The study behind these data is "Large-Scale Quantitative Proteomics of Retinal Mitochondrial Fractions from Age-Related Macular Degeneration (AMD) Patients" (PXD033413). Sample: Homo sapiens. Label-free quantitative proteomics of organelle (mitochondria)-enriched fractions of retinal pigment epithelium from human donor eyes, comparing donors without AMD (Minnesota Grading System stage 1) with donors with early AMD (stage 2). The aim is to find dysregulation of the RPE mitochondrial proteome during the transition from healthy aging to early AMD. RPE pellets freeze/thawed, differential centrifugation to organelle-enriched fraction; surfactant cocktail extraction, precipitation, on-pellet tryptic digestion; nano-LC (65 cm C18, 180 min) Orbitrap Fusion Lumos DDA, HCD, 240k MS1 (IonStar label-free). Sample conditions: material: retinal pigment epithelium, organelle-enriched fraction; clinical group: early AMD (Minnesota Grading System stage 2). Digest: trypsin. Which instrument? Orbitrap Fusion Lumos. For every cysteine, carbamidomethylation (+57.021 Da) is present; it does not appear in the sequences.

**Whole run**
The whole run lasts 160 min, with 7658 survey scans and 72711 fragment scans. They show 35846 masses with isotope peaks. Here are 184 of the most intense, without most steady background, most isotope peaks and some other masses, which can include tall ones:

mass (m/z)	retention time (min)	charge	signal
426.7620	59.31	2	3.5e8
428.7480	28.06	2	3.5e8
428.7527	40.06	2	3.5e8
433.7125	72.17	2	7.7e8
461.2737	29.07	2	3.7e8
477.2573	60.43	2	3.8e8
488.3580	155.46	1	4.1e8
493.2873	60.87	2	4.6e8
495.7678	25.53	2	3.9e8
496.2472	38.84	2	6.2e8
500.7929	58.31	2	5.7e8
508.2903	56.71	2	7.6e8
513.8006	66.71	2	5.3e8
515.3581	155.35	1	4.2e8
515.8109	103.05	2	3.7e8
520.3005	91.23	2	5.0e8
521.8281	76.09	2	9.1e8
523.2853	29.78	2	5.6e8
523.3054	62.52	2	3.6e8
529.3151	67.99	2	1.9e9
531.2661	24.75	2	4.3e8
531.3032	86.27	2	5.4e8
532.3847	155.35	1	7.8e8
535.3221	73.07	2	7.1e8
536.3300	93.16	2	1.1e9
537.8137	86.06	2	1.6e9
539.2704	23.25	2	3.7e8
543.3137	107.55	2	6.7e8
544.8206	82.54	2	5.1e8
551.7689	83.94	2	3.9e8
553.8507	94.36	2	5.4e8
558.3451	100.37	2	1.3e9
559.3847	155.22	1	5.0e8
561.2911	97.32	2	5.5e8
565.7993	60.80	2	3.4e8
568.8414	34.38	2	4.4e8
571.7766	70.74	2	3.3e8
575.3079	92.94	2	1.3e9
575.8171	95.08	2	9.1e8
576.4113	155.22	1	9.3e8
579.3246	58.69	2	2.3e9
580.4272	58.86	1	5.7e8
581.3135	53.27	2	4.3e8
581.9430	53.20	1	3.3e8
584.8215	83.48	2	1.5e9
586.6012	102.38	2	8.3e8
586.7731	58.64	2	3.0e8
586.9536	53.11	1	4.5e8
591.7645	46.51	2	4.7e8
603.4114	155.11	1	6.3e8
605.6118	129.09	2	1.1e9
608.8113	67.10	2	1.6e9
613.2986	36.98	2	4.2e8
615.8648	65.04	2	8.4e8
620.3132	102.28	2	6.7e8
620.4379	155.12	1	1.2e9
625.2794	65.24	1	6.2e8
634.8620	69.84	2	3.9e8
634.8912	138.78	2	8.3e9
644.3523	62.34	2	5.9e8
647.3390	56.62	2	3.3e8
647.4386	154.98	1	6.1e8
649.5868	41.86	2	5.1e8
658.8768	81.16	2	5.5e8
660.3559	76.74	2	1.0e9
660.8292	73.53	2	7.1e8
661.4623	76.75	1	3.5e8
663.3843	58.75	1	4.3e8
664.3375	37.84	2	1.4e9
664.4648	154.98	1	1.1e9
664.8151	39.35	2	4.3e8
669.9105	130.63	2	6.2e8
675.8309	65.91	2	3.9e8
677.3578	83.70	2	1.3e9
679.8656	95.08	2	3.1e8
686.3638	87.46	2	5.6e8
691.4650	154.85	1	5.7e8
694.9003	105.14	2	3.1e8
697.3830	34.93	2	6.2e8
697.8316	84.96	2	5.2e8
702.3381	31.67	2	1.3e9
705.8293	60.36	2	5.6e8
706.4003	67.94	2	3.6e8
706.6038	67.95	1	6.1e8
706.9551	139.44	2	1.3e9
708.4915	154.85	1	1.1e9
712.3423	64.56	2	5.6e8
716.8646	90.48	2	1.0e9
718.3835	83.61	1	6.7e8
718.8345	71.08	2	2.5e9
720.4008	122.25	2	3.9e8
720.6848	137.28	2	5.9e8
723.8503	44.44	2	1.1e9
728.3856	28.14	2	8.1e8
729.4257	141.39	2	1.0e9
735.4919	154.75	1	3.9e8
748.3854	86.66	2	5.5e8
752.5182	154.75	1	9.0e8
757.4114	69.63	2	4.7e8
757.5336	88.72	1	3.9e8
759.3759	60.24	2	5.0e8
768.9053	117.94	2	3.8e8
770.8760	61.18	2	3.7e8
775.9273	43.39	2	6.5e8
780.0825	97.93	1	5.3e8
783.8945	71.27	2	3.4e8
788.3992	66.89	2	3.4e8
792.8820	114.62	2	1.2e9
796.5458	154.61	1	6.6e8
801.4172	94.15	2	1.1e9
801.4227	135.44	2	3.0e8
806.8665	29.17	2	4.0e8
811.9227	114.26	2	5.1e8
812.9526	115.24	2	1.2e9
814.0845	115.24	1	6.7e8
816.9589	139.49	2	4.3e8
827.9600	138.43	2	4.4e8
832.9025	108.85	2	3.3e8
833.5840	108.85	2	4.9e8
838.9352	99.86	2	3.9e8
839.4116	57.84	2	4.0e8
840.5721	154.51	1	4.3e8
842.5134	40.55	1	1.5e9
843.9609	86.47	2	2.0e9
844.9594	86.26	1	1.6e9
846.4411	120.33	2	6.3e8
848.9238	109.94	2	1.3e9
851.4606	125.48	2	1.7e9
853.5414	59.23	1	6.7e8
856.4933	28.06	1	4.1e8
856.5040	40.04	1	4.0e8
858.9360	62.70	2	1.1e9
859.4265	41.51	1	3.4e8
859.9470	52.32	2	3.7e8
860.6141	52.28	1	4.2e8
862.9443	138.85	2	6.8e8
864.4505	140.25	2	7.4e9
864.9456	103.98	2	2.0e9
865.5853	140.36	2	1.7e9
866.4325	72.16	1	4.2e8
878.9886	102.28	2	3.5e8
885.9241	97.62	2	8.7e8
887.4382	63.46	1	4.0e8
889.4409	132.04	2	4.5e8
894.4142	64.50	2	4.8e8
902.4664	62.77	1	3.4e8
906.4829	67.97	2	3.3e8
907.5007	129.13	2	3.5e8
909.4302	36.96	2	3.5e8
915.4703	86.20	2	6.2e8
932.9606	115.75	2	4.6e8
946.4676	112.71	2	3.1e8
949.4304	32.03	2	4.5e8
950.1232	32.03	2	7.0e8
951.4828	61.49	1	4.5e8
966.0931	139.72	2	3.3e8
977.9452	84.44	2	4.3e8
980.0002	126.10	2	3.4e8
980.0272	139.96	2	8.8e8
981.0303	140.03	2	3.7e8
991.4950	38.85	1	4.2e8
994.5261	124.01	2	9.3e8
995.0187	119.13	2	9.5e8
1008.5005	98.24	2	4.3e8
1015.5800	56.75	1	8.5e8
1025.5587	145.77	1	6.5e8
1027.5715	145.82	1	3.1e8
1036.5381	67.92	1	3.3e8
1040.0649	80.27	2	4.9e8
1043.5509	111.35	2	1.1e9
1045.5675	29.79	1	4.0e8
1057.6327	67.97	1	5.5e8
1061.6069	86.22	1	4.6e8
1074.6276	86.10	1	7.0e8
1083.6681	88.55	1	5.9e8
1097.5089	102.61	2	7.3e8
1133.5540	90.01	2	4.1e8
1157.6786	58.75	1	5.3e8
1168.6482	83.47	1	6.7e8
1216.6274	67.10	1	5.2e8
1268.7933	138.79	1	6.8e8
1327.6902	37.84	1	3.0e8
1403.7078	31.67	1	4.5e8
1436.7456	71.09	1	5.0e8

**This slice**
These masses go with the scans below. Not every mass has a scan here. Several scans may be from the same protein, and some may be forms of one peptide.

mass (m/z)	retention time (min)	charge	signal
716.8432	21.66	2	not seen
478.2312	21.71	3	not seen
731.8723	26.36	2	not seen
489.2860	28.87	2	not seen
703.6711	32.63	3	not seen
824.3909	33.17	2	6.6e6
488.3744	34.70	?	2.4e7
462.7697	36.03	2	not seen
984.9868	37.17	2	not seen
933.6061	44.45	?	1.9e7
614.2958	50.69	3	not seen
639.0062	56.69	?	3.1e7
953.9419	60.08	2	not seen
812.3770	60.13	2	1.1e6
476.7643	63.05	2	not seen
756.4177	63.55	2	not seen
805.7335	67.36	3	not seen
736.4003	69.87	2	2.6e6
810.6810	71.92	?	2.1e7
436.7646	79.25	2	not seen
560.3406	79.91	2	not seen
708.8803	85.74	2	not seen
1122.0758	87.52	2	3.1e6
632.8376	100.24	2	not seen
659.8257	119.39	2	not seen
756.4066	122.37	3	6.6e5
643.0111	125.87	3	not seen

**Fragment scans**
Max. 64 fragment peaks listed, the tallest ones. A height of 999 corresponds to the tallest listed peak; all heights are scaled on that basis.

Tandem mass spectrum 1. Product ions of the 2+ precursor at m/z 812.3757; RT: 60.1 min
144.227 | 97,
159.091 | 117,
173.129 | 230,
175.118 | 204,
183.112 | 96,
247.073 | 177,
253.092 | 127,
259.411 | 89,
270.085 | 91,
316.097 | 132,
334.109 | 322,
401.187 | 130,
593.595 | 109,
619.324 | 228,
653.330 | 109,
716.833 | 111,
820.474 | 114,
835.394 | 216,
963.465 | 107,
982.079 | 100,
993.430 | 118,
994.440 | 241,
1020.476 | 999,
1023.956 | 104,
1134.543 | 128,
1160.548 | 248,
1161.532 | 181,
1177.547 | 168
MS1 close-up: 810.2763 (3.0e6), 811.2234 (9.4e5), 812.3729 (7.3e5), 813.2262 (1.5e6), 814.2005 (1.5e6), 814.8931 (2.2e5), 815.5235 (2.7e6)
Possible peptides: {"MDSLRGQ[Deamidated]TDLMAER": "80%", "MDSLRGQTDLMAER picked at isotope +1": "10%"}
Protein: Synaptic vesicle glycoprotein 2B (SV2B, Q7L1I2)
Explained peaks for the leading candidate:
175.118  y1
247.073  b2
316.097  b3-H2O
334.109  b3
619.324  y5
835.394  y7
1160.548  y10-NH3
1177.547  y10

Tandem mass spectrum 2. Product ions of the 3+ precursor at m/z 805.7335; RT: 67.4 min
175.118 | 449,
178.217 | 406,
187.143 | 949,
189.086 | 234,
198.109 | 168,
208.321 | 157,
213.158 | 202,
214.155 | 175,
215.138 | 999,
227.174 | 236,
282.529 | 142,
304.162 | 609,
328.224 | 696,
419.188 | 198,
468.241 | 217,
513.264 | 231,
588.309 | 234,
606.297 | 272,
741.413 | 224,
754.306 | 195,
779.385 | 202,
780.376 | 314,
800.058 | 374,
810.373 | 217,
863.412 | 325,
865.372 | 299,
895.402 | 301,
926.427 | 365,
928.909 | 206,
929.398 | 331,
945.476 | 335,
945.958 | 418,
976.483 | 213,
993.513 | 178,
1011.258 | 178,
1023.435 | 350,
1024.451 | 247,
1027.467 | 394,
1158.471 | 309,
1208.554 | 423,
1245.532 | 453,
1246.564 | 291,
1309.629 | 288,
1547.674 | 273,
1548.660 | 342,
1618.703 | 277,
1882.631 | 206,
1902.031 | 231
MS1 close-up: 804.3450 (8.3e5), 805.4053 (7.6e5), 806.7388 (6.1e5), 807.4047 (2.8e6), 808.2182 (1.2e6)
Possible peptides: {"TLLLVQQASSQSMTYSEKDER picked at isotope +1": "99%"}
Protein: Ras GTPase-activating protein nGAP (RASAL2, Q9UJF2)
Explained peaks:
175.118  y1
187.143  a2
213.158  internal LV
215.138  b2
227.174  internal LL
304.162  y2
328.224  b3
419.188  y3
865.372  y15-NH3²⁺
926.427  y7
928.909  y16-H2O²⁺
929.398  y16-NH3²⁺
1027.467  y8
1245.532  y10
1547.674  y13
1618.703  y14

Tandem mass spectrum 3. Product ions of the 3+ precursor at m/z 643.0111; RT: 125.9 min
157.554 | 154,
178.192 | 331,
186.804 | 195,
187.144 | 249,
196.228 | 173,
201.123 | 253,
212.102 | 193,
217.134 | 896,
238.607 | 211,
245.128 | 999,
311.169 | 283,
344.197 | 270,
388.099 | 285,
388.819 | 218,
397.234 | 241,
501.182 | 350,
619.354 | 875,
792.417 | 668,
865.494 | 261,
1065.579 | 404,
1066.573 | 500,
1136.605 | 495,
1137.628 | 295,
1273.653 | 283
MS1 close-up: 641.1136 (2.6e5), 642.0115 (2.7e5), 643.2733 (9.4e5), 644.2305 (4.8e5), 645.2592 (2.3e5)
Possible peptides: {"PFVPNVHAAEFVPSFLR": "90%"}
Protein: Eukaryotic peptide chain release factor GTP-binding subunit ERF3B (GSPT2, Q8IYD1) (or a close relative)
Explained peaks:
212.102  internal PN
217.134  a2
245.128  b2
311.169  internal VPN
344.197  b3
619.354  y5
792.417  y14²⁺
865.494  y7
1065.579  y9
1066.573  y9 iso1
1136.605  y10
1273.653  y11

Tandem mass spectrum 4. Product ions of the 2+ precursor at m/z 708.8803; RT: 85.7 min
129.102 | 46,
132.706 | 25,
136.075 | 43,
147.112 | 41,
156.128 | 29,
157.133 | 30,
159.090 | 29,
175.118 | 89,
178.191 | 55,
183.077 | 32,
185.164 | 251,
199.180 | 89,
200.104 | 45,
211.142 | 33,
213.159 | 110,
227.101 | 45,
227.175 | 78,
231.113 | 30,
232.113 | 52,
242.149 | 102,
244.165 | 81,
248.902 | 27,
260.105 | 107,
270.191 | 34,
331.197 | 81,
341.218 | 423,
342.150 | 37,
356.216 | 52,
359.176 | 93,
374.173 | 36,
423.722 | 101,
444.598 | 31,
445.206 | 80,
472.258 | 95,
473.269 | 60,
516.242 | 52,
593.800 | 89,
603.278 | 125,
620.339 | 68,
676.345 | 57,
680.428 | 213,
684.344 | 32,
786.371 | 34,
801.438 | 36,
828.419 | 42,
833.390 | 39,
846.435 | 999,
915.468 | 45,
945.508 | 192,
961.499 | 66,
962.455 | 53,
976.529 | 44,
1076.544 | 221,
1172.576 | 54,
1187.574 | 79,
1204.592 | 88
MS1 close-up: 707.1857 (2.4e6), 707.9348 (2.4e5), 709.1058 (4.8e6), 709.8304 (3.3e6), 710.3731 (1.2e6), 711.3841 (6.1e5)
Possible peptides: {"VIQMVPEFAASPK": "99%"}
Protein: Sorting nexin-29 (SNX29, Q8TEQ0)
Explained peaks:
129.102  y1-H2O
147.112  y1
185.164  a2
213.159  b2
227.101  internal PE
232.113  internal QM-CO
242.149  internal IQ
244.165  y2
260.105  internal QM
331.197  y3
341.218  b3
359.176  internal QMV
423.722  y8²⁺
445.206  internal PEFA
472.258  b4
473.269  y5
516.242  internal PEFAA
593.800  y11-H2O²⁺
603.278  internal PEFAAS
620.339  y6
828.419  y8-H2O
846.435  y8
945.508  y9
1076.544  y10
1187.574  y11-NH3
1204.592  y11

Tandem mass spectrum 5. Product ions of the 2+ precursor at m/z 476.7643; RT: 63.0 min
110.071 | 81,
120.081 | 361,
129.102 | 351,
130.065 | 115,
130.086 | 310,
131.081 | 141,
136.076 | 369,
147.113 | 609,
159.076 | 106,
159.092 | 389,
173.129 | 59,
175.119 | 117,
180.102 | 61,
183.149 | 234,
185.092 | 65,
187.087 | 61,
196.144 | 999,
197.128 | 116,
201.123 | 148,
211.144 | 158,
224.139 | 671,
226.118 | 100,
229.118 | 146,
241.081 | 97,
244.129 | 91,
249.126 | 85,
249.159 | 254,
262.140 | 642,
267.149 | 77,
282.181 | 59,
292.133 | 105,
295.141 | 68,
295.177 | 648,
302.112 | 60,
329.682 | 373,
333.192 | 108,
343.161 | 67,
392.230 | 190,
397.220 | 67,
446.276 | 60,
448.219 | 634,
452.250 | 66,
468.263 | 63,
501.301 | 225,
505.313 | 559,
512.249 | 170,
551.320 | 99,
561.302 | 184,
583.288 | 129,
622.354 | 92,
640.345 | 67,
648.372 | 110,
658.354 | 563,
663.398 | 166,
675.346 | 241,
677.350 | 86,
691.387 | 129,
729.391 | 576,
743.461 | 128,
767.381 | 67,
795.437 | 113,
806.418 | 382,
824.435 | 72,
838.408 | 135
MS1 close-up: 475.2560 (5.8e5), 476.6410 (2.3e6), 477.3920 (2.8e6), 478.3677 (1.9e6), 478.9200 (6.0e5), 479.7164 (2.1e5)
Possible peptides: not identified

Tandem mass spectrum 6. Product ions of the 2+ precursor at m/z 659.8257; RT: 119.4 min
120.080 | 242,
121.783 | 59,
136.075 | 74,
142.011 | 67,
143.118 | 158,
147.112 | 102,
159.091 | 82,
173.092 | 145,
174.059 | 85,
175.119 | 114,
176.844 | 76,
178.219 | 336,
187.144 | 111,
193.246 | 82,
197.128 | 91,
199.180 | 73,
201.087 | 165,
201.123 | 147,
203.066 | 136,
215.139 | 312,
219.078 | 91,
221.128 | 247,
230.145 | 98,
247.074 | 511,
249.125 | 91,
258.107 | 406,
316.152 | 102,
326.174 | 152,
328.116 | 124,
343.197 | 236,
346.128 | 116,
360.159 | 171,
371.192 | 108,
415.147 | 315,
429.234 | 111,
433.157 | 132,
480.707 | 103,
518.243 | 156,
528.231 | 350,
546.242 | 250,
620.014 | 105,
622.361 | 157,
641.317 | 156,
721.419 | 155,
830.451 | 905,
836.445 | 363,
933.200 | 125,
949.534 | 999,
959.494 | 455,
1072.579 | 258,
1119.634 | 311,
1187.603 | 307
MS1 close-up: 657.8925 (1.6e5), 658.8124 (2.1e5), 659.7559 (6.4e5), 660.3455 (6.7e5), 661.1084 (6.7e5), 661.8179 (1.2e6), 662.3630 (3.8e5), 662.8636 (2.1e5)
Possible peptides: {"MDLEGGWELLR": "99%"}
Protein: Maestro heat-like repeat-containing protein family member 1 (MROH1, Q8NDA8)
Explained peaks:
159.091  immonium W
175.119  y1
219.078  a2
247.074  b2
360.159  b3
830.451  y7
959.494  y8
1072.579  y9
1187.603  y10
Further peaks fit a co-eluting peptide: AEGILDVFQTVK/2 at m/z 660.36, with y1 147.112, b2 201.087, b3 258.107, b4 371.192, y6 721.419, y7 836.445, y8 949.534, y10 1119.634

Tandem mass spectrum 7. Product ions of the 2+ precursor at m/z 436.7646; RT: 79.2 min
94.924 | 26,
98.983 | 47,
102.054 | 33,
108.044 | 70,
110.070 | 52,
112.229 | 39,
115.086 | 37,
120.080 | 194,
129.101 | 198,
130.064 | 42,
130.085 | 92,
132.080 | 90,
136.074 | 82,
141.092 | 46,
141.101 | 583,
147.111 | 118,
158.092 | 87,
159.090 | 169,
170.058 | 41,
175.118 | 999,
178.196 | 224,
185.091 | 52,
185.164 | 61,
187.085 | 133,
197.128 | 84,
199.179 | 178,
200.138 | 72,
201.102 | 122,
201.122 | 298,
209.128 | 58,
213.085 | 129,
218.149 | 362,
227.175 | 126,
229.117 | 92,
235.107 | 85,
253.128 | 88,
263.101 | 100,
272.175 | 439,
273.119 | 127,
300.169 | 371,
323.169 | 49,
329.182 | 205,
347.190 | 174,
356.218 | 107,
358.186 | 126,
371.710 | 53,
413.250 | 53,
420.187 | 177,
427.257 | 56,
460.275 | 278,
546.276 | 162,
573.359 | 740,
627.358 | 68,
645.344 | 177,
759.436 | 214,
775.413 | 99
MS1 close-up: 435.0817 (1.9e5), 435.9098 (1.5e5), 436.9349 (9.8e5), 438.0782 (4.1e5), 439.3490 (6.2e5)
Possible peptides: {"LWIIEAK": "99%"}
Protein: Ras GTPase-activating protein nGAP (RASAL2, Q9UJF2)
Explained peaks:
102.054  immonium E
129.101  y1-H2O
130.085  y1-NH3
147.111  y1
159.090  immonium W
200.138  y2-H2O
201.122  y2-NH3
218.149  y2
272.175  a2
300.169  b2
329.182  y3-H2O
347.190  y3
356.218  internal IIE
371.710  y6-NH3²⁺
413.250  b3
460.275  y4
573.359  y5
759.436  y6

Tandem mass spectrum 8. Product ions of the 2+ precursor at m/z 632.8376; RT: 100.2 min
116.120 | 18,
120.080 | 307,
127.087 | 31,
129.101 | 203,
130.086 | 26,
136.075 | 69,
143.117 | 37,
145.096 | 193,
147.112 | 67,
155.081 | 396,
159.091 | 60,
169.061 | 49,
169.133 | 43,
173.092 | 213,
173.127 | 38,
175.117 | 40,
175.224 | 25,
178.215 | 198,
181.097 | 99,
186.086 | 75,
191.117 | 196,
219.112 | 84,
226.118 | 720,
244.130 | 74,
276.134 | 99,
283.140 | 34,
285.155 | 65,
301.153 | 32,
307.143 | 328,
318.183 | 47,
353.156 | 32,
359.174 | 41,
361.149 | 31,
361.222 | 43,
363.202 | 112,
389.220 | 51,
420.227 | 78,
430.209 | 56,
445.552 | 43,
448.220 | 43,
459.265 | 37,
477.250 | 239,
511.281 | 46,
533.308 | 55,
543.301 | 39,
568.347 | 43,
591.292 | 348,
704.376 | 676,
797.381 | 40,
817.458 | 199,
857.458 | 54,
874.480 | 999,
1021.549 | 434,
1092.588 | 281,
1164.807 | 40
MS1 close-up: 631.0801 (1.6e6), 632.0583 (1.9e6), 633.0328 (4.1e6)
Possible peptides: {"ATAFGILNGLCK": "99%"}
Protein: Synaptic vesicle glycoprotein 2B (SV2B, Q7L1I2)
Explained peaks:
120.080  immonium F
129.101  y1-H2O
130.086  y1-NH3
145.096  a2
147.112  y1
155.081  b2-H2O
173.092  b2
191.117  internal AF-CO
219.112  internal AF
226.118  b3-H2O
244.130  b3
276.134  internal AFG
285.155  internal LNG
307.143  y2
318.183  internal FGI
389.220  internal AFGI
420.227  y3
430.209  b5-H2O
448.220  b5
477.250  y4
511.281  y9²⁺
591.292  y5
704.376  y6
817.458  y7
857.458  y8-NH3
874.480  y8
1021.549  y9
1092.588  y10

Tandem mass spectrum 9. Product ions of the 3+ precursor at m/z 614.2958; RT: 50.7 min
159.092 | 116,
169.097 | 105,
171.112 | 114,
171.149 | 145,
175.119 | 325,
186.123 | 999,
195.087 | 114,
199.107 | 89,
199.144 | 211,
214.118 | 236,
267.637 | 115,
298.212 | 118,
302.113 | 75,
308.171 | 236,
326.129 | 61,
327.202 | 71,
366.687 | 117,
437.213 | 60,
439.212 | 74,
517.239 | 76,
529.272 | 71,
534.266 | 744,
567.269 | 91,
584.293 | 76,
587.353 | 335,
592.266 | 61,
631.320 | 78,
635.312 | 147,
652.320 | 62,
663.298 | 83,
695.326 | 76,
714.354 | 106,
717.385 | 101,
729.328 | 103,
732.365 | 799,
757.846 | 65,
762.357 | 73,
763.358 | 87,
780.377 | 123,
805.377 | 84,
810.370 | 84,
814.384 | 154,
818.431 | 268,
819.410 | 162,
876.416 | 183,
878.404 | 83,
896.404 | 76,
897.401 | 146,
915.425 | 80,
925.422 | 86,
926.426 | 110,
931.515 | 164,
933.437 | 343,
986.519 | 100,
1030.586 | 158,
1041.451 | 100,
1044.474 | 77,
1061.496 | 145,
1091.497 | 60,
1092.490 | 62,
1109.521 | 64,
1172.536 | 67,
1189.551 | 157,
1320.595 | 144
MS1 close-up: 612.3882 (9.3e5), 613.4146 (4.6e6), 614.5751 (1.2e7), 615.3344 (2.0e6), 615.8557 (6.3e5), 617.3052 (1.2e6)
Possible peptides: {"NVLGHMQQGGSPTPFDR": "99%"}
Protein: ATP-dependent 6-phosphofructokinase, muscle type (PFKM, P08237)
Explained peaks:
171.112  internal LG
175.119  y1
186.123  a2
195.087  internal GH
199.107  internal PT
214.118  b2
267.637  y4²⁺
308.171  internal LGH
326.129  internal GHM
327.202  b3
366.687  y6²⁺
437.213  y3
439.212  internal LGHM
517.239  y4-NH3
534.266  y4
635.312  y5
652.320  b6
714.354  y6-H2O
729.328  y13²⁺
732.365  y6
757.846  y14²⁺
763.358  b7-NH3
780.377  b7
805.377  y15-H2O²⁺
814.384  y15²⁺
876.416  y8
915.425  y9-H2O
933.437  y9
1044.474  y10-NH3
1061.496  y10
1091.497  b11-H2O
1092.490  b11-NH3
1109.521  b11
1172.536  y11-NH3
1189.551  y11
1320.595  y12
Further peaks fit a co-eluting peptide: VVVITGANTGIGK/2 at m/z 614.86, with b2 199.144, b3 298.212, y8 717.385, y9 818.431, y10 931.515, y11 1030.586

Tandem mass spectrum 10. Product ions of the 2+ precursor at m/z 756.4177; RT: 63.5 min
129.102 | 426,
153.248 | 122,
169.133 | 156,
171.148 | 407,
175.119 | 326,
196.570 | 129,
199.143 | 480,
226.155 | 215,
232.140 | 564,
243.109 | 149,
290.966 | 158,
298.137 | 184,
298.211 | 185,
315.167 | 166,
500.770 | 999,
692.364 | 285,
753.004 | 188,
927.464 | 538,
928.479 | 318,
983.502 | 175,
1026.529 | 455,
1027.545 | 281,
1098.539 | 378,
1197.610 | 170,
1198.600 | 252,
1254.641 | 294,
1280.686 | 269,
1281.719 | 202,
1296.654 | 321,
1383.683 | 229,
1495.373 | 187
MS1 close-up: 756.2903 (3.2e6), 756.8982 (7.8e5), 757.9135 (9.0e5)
Possible peptides: {"VVVVDSRPWLEGR": "90%"}
Protein: Translation initiation factor eIF2B subunit delta (EIF2B4, Q9UI10)
Explained peaks:
171.148  a2
175.119  y1
199.143  b2
232.140  y2
298.211  b3
500.770  y8²⁺
983.502  y8-NH3
1098.539  y9-NH3
1197.610  y10-NH3
1280.686  b11
1296.654  y11-NH3

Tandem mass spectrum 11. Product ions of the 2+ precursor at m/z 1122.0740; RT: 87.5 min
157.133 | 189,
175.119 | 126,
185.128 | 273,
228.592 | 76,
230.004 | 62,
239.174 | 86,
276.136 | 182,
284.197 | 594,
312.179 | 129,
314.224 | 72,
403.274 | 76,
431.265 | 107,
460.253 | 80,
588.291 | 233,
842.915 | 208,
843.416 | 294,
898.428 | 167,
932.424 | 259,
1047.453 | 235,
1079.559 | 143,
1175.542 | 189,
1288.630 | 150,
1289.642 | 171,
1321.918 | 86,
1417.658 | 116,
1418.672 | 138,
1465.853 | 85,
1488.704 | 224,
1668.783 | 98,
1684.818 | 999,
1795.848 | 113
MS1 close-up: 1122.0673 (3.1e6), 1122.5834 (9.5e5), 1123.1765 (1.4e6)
Possible peptides: {"ALVFQPVAELKDQTDFEHR": "99%"}
Protein: ATP-dependent 6-phosphofructokinase, muscle type (PFKM, P08237)
Explained peaks:
157.133  a2
175.119  y1
185.128  b2
276.136  internal FQ
284.197  b3
312.179  y2
403.274  a4
431.265  b4
588.291  y4
842.915  y14²⁺
843.416  y14²⁺ iso1
898.428  y15-NH3²⁺
932.424  y7
1047.453  y8
1175.542  y9
1288.630  y10
1289.642  y10 iso1
1417.658  y11
1418.672  y11 iso1
1488.704  y12
1684.818  y14
1795.848  y15-NH3

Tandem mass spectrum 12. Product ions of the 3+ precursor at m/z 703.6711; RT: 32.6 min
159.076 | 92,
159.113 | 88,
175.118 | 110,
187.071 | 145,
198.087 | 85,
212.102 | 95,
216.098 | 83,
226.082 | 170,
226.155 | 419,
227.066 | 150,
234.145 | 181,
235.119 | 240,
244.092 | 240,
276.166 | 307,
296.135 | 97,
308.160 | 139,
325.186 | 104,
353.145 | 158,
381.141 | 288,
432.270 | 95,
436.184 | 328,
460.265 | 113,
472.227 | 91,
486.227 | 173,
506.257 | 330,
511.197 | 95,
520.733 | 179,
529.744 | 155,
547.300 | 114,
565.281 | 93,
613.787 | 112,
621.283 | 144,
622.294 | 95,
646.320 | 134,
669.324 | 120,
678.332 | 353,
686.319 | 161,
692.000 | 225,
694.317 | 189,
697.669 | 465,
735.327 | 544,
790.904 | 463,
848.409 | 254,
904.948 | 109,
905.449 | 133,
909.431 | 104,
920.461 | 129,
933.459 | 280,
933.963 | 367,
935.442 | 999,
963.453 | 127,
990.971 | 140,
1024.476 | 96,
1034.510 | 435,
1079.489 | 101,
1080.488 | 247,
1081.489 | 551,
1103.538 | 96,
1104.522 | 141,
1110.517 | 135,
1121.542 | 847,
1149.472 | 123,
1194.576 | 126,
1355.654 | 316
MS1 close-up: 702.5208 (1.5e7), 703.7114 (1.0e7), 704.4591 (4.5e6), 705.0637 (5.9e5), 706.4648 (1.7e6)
Possible peptides: {"QDGPMPKPHSVSLNDTETR": "99%"}
Protein: Vesicle-associated membrane protein-associated protein A (VAPA, Q9P0L0)
Explained peaks:
175.118  y1
216.098  a2
226.082  b2-H2O
226.155  internal PK
227.066  b2-NH3
235.119  internal PH
244.092  b2
276.166  y2
381.141  b4-NH3
460.265  internal PKPH
486.227  b9-NH3²⁺
506.257  y4
511.197  b5-H2O
529.744  b10-NH3²⁺
547.300  internal PKPHS
621.283  y5
622.294  b12-H2O²⁺
669.324  y12-H2O²⁺
678.332  y12²⁺
697.669  precursor-H2O³⁺
735.327  y6
790.904  y14²⁺
848.409  y7
904.948  y16²⁺
905.449  y16²⁺ iso1
933.459  y17²⁺
933.963  y17²⁺ iso1
935.442  y8
990.971  y18²⁺
1034.510  y9
1103.538  y10-H2O
1104.522  y10-NH3
1121.542  y10
1355.654  y12

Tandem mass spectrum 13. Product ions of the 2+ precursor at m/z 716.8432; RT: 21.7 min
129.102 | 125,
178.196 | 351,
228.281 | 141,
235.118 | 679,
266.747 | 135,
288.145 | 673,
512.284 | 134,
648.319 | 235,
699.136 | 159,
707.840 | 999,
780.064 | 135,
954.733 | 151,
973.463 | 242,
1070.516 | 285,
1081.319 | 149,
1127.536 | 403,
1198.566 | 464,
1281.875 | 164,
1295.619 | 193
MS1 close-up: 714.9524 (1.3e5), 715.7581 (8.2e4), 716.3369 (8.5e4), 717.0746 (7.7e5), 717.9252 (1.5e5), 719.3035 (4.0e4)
Possible peptides: {"HPAGPPGEAQEGSAK": "90%"}
Protein: LLGL scribble cell polarity complex component 2 (LLGL2, Q6P1M3)
Explained peaks:
129.102  y1-H2O
235.118  b2
288.145  b3-H2O
648.319  y14²⁺
707.840  precursor-H2O²⁺
973.463  y10
1070.516  y11
1127.536  y12
1198.566  y13
1295.619  y14

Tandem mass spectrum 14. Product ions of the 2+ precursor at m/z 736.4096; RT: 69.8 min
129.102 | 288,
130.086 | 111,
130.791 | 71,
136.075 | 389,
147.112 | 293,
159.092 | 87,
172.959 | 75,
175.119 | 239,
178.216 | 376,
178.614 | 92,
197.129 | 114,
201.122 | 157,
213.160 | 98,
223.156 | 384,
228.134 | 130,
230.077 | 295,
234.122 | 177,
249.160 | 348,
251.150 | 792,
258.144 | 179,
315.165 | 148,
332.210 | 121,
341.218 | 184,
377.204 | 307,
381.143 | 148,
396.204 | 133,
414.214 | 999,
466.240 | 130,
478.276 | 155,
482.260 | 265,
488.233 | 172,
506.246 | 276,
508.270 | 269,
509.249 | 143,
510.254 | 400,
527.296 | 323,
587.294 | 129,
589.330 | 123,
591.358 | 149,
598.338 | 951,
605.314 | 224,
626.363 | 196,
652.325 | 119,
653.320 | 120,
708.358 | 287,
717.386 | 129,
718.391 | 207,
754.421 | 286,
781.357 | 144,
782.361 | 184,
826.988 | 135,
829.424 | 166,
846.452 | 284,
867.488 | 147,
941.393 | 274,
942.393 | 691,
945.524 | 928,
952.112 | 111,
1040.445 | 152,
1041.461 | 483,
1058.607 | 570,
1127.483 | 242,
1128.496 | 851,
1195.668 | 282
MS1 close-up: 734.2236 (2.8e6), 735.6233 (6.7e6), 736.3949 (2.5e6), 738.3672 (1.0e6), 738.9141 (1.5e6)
Possible peptides: {"YIHLVQIVETEK": "99%"}
Protein: Ras-specific guanine nucleotide-releasing factor 2 (RASGRF2, O14827)
Explained peaks:
129.102  y1-H2O
130.086  y1-NH3
136.075  immonium Y
147.112  y1
213.160  internal LV
223.156  internal IH-CO
228.134  internal VQ
249.160  a2
251.150  internal IH
258.144  y2-H2O
341.218  internal LVQ
377.204  y3
396.204  b3-H2O
414.214  b3
478.276  internal HLVQ
488.233  y4-H2O
506.246  y4
527.296  b4
589.330  y10-H2O²⁺
598.338  y10²⁺
605.314  y5
626.363  b5
718.391  y6
754.421  b6
829.424  y7-NH3
846.452  y7
945.524  y8
1058.607  y9
1195.668  y10

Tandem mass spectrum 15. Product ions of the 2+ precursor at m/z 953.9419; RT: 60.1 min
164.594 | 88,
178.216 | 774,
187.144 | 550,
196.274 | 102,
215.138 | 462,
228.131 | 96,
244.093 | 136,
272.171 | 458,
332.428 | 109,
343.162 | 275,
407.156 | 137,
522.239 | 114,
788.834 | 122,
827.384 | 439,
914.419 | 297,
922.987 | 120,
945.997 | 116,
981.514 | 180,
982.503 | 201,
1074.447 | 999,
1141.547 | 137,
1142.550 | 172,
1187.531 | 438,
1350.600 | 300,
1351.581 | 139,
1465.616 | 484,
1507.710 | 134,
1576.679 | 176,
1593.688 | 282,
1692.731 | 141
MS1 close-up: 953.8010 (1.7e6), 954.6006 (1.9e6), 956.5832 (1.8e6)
Possible peptides: {"TIVQDYICSPHAESMR": "99%"}
Protein: Ras-specific guanine nucleotide-releasing factor 2 (RASGRF2, O14827)
Explained peaks:
187.144  a2
215.138  b2
244.093  internal QD
343.162  internal VQD
407.156  internal QDY
522.239  y4
788.834  y13-NH3²⁺
827.384  y7
914.419  y8
1074.447  y9
1187.531  y10
1350.600  y11
1465.616  y12
1576.679  y13-NH3
1593.688  y13
1692.731  y14

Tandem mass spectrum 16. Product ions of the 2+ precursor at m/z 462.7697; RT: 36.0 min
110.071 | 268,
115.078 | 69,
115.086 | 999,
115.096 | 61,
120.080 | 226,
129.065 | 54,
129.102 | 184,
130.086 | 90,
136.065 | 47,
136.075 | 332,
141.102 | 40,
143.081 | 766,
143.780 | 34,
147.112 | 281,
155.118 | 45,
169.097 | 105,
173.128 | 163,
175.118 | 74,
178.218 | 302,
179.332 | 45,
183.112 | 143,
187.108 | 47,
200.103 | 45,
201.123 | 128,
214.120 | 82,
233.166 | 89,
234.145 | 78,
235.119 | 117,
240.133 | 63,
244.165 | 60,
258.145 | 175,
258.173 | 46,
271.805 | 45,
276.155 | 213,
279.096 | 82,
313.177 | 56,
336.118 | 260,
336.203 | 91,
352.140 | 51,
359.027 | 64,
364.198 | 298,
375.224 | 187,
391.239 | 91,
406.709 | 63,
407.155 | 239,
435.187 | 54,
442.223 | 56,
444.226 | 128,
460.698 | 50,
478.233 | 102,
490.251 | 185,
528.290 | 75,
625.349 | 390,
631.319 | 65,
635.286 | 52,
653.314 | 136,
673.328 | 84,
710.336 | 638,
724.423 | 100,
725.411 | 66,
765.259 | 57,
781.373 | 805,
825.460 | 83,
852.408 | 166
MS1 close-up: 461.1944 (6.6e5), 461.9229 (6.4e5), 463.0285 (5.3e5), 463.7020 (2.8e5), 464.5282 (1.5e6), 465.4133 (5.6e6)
Possible peptides: {"VTVPHMIK": "99%"}
Protein: Ras-specific guanine nucleotide-releasing factor 2 (RASGRF2, O14827)
Explained peaks:
110.071  immonium H
129.102  y1-H2O
130.086  y1-NH3
147.112  y1
173.128  a2
183.112  b2-H2O
201.123  b2
313.177  y5²⁺
391.239  y3
528.290  y4
625.349  y5
724.423  y6
825.460  y7

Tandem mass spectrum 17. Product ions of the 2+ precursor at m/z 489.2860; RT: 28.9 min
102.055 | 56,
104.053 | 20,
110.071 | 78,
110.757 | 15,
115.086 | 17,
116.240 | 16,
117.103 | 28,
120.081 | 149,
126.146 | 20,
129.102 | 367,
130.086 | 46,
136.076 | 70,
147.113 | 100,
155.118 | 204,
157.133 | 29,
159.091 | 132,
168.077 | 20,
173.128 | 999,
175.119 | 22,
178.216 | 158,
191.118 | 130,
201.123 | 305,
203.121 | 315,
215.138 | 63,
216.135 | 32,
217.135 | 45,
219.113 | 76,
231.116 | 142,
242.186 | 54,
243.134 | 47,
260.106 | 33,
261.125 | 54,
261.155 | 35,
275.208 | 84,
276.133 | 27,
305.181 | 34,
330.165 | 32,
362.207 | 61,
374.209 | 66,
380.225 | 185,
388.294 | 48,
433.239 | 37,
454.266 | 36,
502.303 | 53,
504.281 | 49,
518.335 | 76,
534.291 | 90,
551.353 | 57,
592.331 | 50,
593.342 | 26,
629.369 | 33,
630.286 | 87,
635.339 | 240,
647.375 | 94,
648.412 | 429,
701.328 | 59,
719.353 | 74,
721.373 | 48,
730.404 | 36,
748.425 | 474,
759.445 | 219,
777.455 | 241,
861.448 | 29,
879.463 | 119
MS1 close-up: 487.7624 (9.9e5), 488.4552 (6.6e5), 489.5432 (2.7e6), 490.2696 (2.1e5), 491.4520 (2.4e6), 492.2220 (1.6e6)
Possible peptides: {"SIEPYLKK": "99%"}
Protein: Succinate dehydrogenase [ubiquinone] iron-sulfur subunit, mitochondrial (SDHB, P21912)
Explained peaks:
102.055  immonium E
129.102  y1-H2O
130.086  y1-NH3
136.076  immonium Y
147.113  y1
173.128  a2
201.123  b2
275.208  y2
330.165  b3
374.209  internal PYL
380.225  y6-H2O²⁺
388.294  y3
502.303  internal PYLK
551.353  y4
648.412  y5
759.445  y6-H2O
777.455  y6
Further peaks fit a co-eluting peptide: VMLTTAGGTK/2 at m/z 489.77, with b2 231.116, y3 305.181, y5 433.239, y6 534.291, y7 635.339, y8 748.425, y9 879.463

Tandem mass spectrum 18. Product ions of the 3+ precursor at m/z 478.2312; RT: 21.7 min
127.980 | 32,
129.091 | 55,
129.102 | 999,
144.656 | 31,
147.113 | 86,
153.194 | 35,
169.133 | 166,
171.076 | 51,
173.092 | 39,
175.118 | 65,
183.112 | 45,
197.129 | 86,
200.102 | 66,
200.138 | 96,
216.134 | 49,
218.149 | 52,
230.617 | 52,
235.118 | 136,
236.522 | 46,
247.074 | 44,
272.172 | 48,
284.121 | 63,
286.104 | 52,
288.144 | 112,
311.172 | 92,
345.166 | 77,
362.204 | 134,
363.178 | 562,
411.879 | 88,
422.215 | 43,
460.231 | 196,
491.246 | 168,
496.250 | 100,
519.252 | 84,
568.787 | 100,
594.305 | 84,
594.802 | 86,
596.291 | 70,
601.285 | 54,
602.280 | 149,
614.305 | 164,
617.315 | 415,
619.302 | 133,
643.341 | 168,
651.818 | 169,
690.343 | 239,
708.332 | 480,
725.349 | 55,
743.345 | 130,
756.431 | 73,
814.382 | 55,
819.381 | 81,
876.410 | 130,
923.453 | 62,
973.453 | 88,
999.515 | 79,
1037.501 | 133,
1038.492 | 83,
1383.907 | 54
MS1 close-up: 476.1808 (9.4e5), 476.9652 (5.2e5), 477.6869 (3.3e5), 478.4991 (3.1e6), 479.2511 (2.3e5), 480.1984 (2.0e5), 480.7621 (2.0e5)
Possible peptides: {"HPAGPPGEAQEGSAK": "99%"}
Protein: LLGL scribble cell polarity complex component 2 (LLGL2, Q6P1M3)
Explained peaks:
129.102  y1-H2O
147.113  y1
173.092  y4-NH3²⁺
200.102  internal AQ
218.149  y2
230.617  b5²⁺
235.118  b2
284.121  internal PGE
288.144  b3-H2O
345.166  b4-H2O
362.204  y4
363.178  b4
460.231  b5
491.246  y5
596.291  b7-H2O
601.285  y6-H2O
602.280  y6-NH3
614.305  b7
619.302  y6
690.343  y7
743.345  b8
814.382  b9
819.381  y8
876.410  y9
973.453  y10
Further peaks fit a co-eluting peptide: AKPVNSKPDSAYR/3 at m/z 478.26, with y1 175.118, b2 200.138, y4 496.250, y6 708.332, y8 923.453, y9 1037.501

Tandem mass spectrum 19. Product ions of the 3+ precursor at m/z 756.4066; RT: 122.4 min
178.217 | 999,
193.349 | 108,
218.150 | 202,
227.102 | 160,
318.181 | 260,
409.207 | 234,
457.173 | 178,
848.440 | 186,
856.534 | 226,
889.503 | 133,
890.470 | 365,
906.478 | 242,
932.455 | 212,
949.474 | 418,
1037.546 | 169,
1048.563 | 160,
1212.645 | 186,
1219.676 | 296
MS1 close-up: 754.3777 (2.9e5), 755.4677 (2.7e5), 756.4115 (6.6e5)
Possible peptides: {"GLFIKPTVFSEVTDNMR[Deamidated]IAK": "40%", "other": "60%"}
Protein: Retinaldehyde dehydrogenase 3 (ALDH1A3, P47895), if the peptide is right
Explained peaks:
218.150  y2
318.181  b3
848.440  y7
856.534  b8
890.470  b16²⁺
932.455  y8-NH3
949.474  y8
1048.563  y9
1219.676  b11

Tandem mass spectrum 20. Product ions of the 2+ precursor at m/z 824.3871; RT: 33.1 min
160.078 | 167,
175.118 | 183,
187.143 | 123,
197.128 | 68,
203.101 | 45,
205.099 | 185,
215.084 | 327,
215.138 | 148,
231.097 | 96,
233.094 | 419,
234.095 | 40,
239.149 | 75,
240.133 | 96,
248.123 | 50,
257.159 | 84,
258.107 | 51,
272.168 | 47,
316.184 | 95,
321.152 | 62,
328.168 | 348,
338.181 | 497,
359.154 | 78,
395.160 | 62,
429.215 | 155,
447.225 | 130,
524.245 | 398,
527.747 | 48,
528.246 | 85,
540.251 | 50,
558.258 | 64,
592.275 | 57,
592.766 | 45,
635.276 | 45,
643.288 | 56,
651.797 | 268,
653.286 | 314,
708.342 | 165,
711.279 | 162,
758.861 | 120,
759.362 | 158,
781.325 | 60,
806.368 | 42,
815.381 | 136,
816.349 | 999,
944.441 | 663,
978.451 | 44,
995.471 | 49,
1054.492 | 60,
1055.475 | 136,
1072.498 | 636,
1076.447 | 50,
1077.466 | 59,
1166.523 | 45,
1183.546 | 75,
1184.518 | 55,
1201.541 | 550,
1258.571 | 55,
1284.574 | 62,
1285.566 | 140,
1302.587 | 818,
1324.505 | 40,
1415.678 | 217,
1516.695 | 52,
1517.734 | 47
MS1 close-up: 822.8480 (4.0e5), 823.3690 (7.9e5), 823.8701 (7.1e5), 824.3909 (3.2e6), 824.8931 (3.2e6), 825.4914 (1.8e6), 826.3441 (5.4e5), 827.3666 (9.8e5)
Possible peptides: {"MTITEQKYEGEYR": "99%"}
Protein: ATP-binding cassette sub-family D member 3 (ABCD3, P28288)
Explained peaks:
175.118  y1
187.143  internal TI-CO
197.128  internal TI-H2O
203.101  internal TE-CO
205.099  a2
215.084  b2-H2O
215.138  internal TI
231.097  internal TE
233.094  b2
257.159  internal QK
258.107  internal EQ
316.184  internal TIT
321.152  y2-NH3
328.168  b3-H2O
338.181  y2
359.154  internal TEQ
429.215  b4-H2O
447.225  b4
524.245  y4
527.747  y8-H2O²⁺
528.246  y8-NH3²⁺
558.258  b5-H2O
592.275  y9-H2O²⁺
592.766  y9-NH3²⁺
635.276  y5-H2O
643.288  y10-NH3²⁺
651.797  y10²⁺
653.286  y5
708.342  y11²⁺
758.861  y12²⁺
759.362  y12²⁺ iso1
815.381  precursor-H2O²⁺
816.349  y6
944.441  y7
978.451  b8-NH3
995.471  b8
1054.492  y8-H2O
1055.475  y8-NH3
1072.498  y8
1184.518  y9-NH3
1201.541  y9
1284.574  y10-H2O
1285.566  y10-NH3
1302.587  y10
1415.678  y11

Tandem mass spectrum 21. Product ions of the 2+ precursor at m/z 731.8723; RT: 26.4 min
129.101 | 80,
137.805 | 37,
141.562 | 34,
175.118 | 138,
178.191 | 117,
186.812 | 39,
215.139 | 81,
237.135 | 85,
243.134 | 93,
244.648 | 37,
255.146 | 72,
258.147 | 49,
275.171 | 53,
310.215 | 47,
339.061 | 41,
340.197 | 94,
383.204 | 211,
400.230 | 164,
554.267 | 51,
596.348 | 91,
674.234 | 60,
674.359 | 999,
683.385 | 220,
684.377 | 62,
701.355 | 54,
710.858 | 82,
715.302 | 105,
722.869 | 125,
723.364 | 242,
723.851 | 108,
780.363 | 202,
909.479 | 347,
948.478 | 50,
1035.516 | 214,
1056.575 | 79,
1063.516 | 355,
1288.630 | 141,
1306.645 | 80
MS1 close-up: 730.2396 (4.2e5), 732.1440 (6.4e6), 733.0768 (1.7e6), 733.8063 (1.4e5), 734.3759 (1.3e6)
Possible peptides: {"DAGGPRPESPVPAGR": "90%"}
Protein: Phosphatidylserine synthase 2 (PTDSS2, Q9BVG9)
Explained peaks:
175.118  y1
383.204  y4-NH3
400.230  y4
554.267  b6
596.348  y6
674.359  y14²⁺
683.385  y7
722.869  precursor-H2O²⁺
723.364  precursor-NH3²⁺
780.363  b8
909.479  y9
1035.516  a11
1063.516  b11
1288.630  b14

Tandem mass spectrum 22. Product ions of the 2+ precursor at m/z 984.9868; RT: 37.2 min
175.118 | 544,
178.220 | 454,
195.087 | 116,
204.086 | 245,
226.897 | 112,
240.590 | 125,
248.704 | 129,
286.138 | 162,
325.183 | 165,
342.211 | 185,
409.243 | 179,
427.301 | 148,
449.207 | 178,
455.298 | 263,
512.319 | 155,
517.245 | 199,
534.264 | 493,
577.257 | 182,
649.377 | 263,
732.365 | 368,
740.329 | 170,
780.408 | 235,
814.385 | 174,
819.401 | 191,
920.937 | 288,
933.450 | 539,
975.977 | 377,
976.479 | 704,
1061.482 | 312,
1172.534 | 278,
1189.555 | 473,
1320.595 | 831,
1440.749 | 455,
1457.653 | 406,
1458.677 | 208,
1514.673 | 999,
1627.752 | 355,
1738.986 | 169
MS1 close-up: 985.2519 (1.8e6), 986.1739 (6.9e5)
Against scan 9, this peptide measures about 128.09 Da heavier. Recurring here: scan 9's y1, y4, y6, y9, y10, y11, y12 and y15²⁺. Moved by the same mass: scan 9's b2 to 342.211 (b3 here), b3 to 455.298 (b4 here), b6 to 780.408 (b7 here).
Possible peptides: {"KNVLGHMQQGGSPTPFDR": "99%"}
Protein: ATP-dependent 6-phosphofructokinase, muscle type (PFKM, P08237)
Explained peaks:
175.118  y1
195.087  internal GH
286.138  internal SPT
325.183  b3-NH3
342.211  b3
427.301  a4
455.298  b4
512.319  b5
517.245  y4-NH3
534.264  y4
649.377  b6
732.365  y6
780.408  b7
814.385  y15²⁺
819.401  y7
920.937  y17²⁺
933.450  y9
975.977  precursor-H2O²⁺
976.479  precursor-NH3²⁺
1061.482  y10
1172.534  y11-NH3
1189.555  y11
1320.595  y12
1457.653  y13
1514.673  y14
1627.752  y15

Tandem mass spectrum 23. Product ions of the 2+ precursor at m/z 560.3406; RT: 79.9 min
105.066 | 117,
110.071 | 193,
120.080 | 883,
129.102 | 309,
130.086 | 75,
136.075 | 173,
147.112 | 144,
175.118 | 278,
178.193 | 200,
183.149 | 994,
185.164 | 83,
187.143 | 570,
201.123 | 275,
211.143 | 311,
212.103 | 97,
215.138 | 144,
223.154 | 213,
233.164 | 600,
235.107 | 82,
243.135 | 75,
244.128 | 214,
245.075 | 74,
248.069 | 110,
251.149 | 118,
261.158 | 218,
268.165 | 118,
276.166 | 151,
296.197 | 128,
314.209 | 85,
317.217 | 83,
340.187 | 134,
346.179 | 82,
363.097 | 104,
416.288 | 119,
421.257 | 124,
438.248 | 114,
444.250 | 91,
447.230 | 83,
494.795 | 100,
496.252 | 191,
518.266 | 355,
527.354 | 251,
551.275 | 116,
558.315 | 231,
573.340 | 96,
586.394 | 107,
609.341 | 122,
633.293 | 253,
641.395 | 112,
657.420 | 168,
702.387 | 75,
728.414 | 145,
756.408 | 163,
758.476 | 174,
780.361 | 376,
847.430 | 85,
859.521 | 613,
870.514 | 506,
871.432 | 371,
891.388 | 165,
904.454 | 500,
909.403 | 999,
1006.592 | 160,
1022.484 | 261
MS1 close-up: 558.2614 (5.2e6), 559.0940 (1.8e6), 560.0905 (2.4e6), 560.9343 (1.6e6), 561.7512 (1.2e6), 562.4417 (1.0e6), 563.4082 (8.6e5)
Possible peptides: {"IFTTAAVVLGK": "99%"}
Protein: Ras-specific guanine nucleotide-releasing factor 2 (RASGRF2, O14827)
Explained peaks:
120.080  immonium F
129.102  y1-H2O
130.086  y1-NH3
147.112  y1
233.164  a2
244.128  internal TAA
261.158  b2
317.217  y3
416.288  y4
421.257  y9-H2O²⁺
494.795  y10-H2O²⁺
586.394  y6
657.420  y7
758.476  y8
859.521  y9
1006.592  y10

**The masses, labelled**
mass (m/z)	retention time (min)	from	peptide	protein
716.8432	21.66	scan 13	HPAGPPGEAQEGSAK	LLGL2
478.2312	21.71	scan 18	HPAGPPGEAQEGSAK	LLGL2
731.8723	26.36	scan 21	DAGGPRPESPVPAGR	PTDSS2
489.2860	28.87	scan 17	SIEPYLKK	SDHB
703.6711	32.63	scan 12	QDGPMPKPHSVSLNDTETR	VAPA
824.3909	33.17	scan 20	MTITEQKYEGEYR	ABCD3
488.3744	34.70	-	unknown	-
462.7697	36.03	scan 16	VTVPHMIK	RASGRF2
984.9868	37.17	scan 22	KNVLGHMQQGGSPTPFDR	PFKM
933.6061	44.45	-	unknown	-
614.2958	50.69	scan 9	NVLGHMQQGGSPTPFDR	PFKM
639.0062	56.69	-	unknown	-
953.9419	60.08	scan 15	TIVQDYICSPHAESMR	RASGRF2
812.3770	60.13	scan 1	MDSLRGQ[Deamidated]TDLMAER (uncertain)	SV2B
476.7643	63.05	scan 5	unknown	-
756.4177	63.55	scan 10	VVVVDSRPWLEGR	EIF2B4
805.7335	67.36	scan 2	TLLLVQQASSQSMTYSEKDER picked at isotope +1	RASAL2
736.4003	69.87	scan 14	YIHLVQIVETEK	RASGRF2
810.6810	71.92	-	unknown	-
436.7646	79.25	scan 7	LWIIEAK	RASAL2
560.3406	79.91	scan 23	IFTTAAVVLGK	RASGRF2
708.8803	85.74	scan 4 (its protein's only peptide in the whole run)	VIQMVPEFAASPK	SNX29 (rests on one peptide)
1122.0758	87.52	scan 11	ALVFQPVAELKDQTDFEHR	PFKM
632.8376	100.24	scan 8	ATAFGILNGLCK	SV2B
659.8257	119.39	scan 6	MDLEGGWELLR	MROH1
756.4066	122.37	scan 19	GLFIKPTVFSEVTDNMR[Deamidated]IAK (only a guess)	ALDH1A3, if the peptide is right
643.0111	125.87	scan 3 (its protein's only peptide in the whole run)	PFVPNVHAAEFVPSFLR	GSPT2 (or a close relative) (rests on one peptide)

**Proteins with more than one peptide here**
- Scans 1 and 8: 2 peptides of Synaptic vesicle glycoprotein 2B (SV2B, Q7L1I2). These scans cover residues 71-84 and 624-635 of its 683 residues.
- Scans 2 and 7: 2 peptides of Ras GTPase-activating protein nGAP (RASAL2, Q9UJF2). These scans cover residues 173-179 and 677-697 of its 1139 residues.
- Scans 9, 11 and 22: 3 peptides of ATP-dependent 6-phosphofructokinase, muscle type (PFKM, P08237). These scans cover residues 656-673 and 717-735 of its 780 residues.
- Scans 14, 15, 16 and 23: 4 peptides of Ras-specific guanine nucleotide-releasing factor 2 (RASGRF2, O14827). These scans cover residues 147-158, 227-242, 606-613 and 671-681 of its 1237 residues.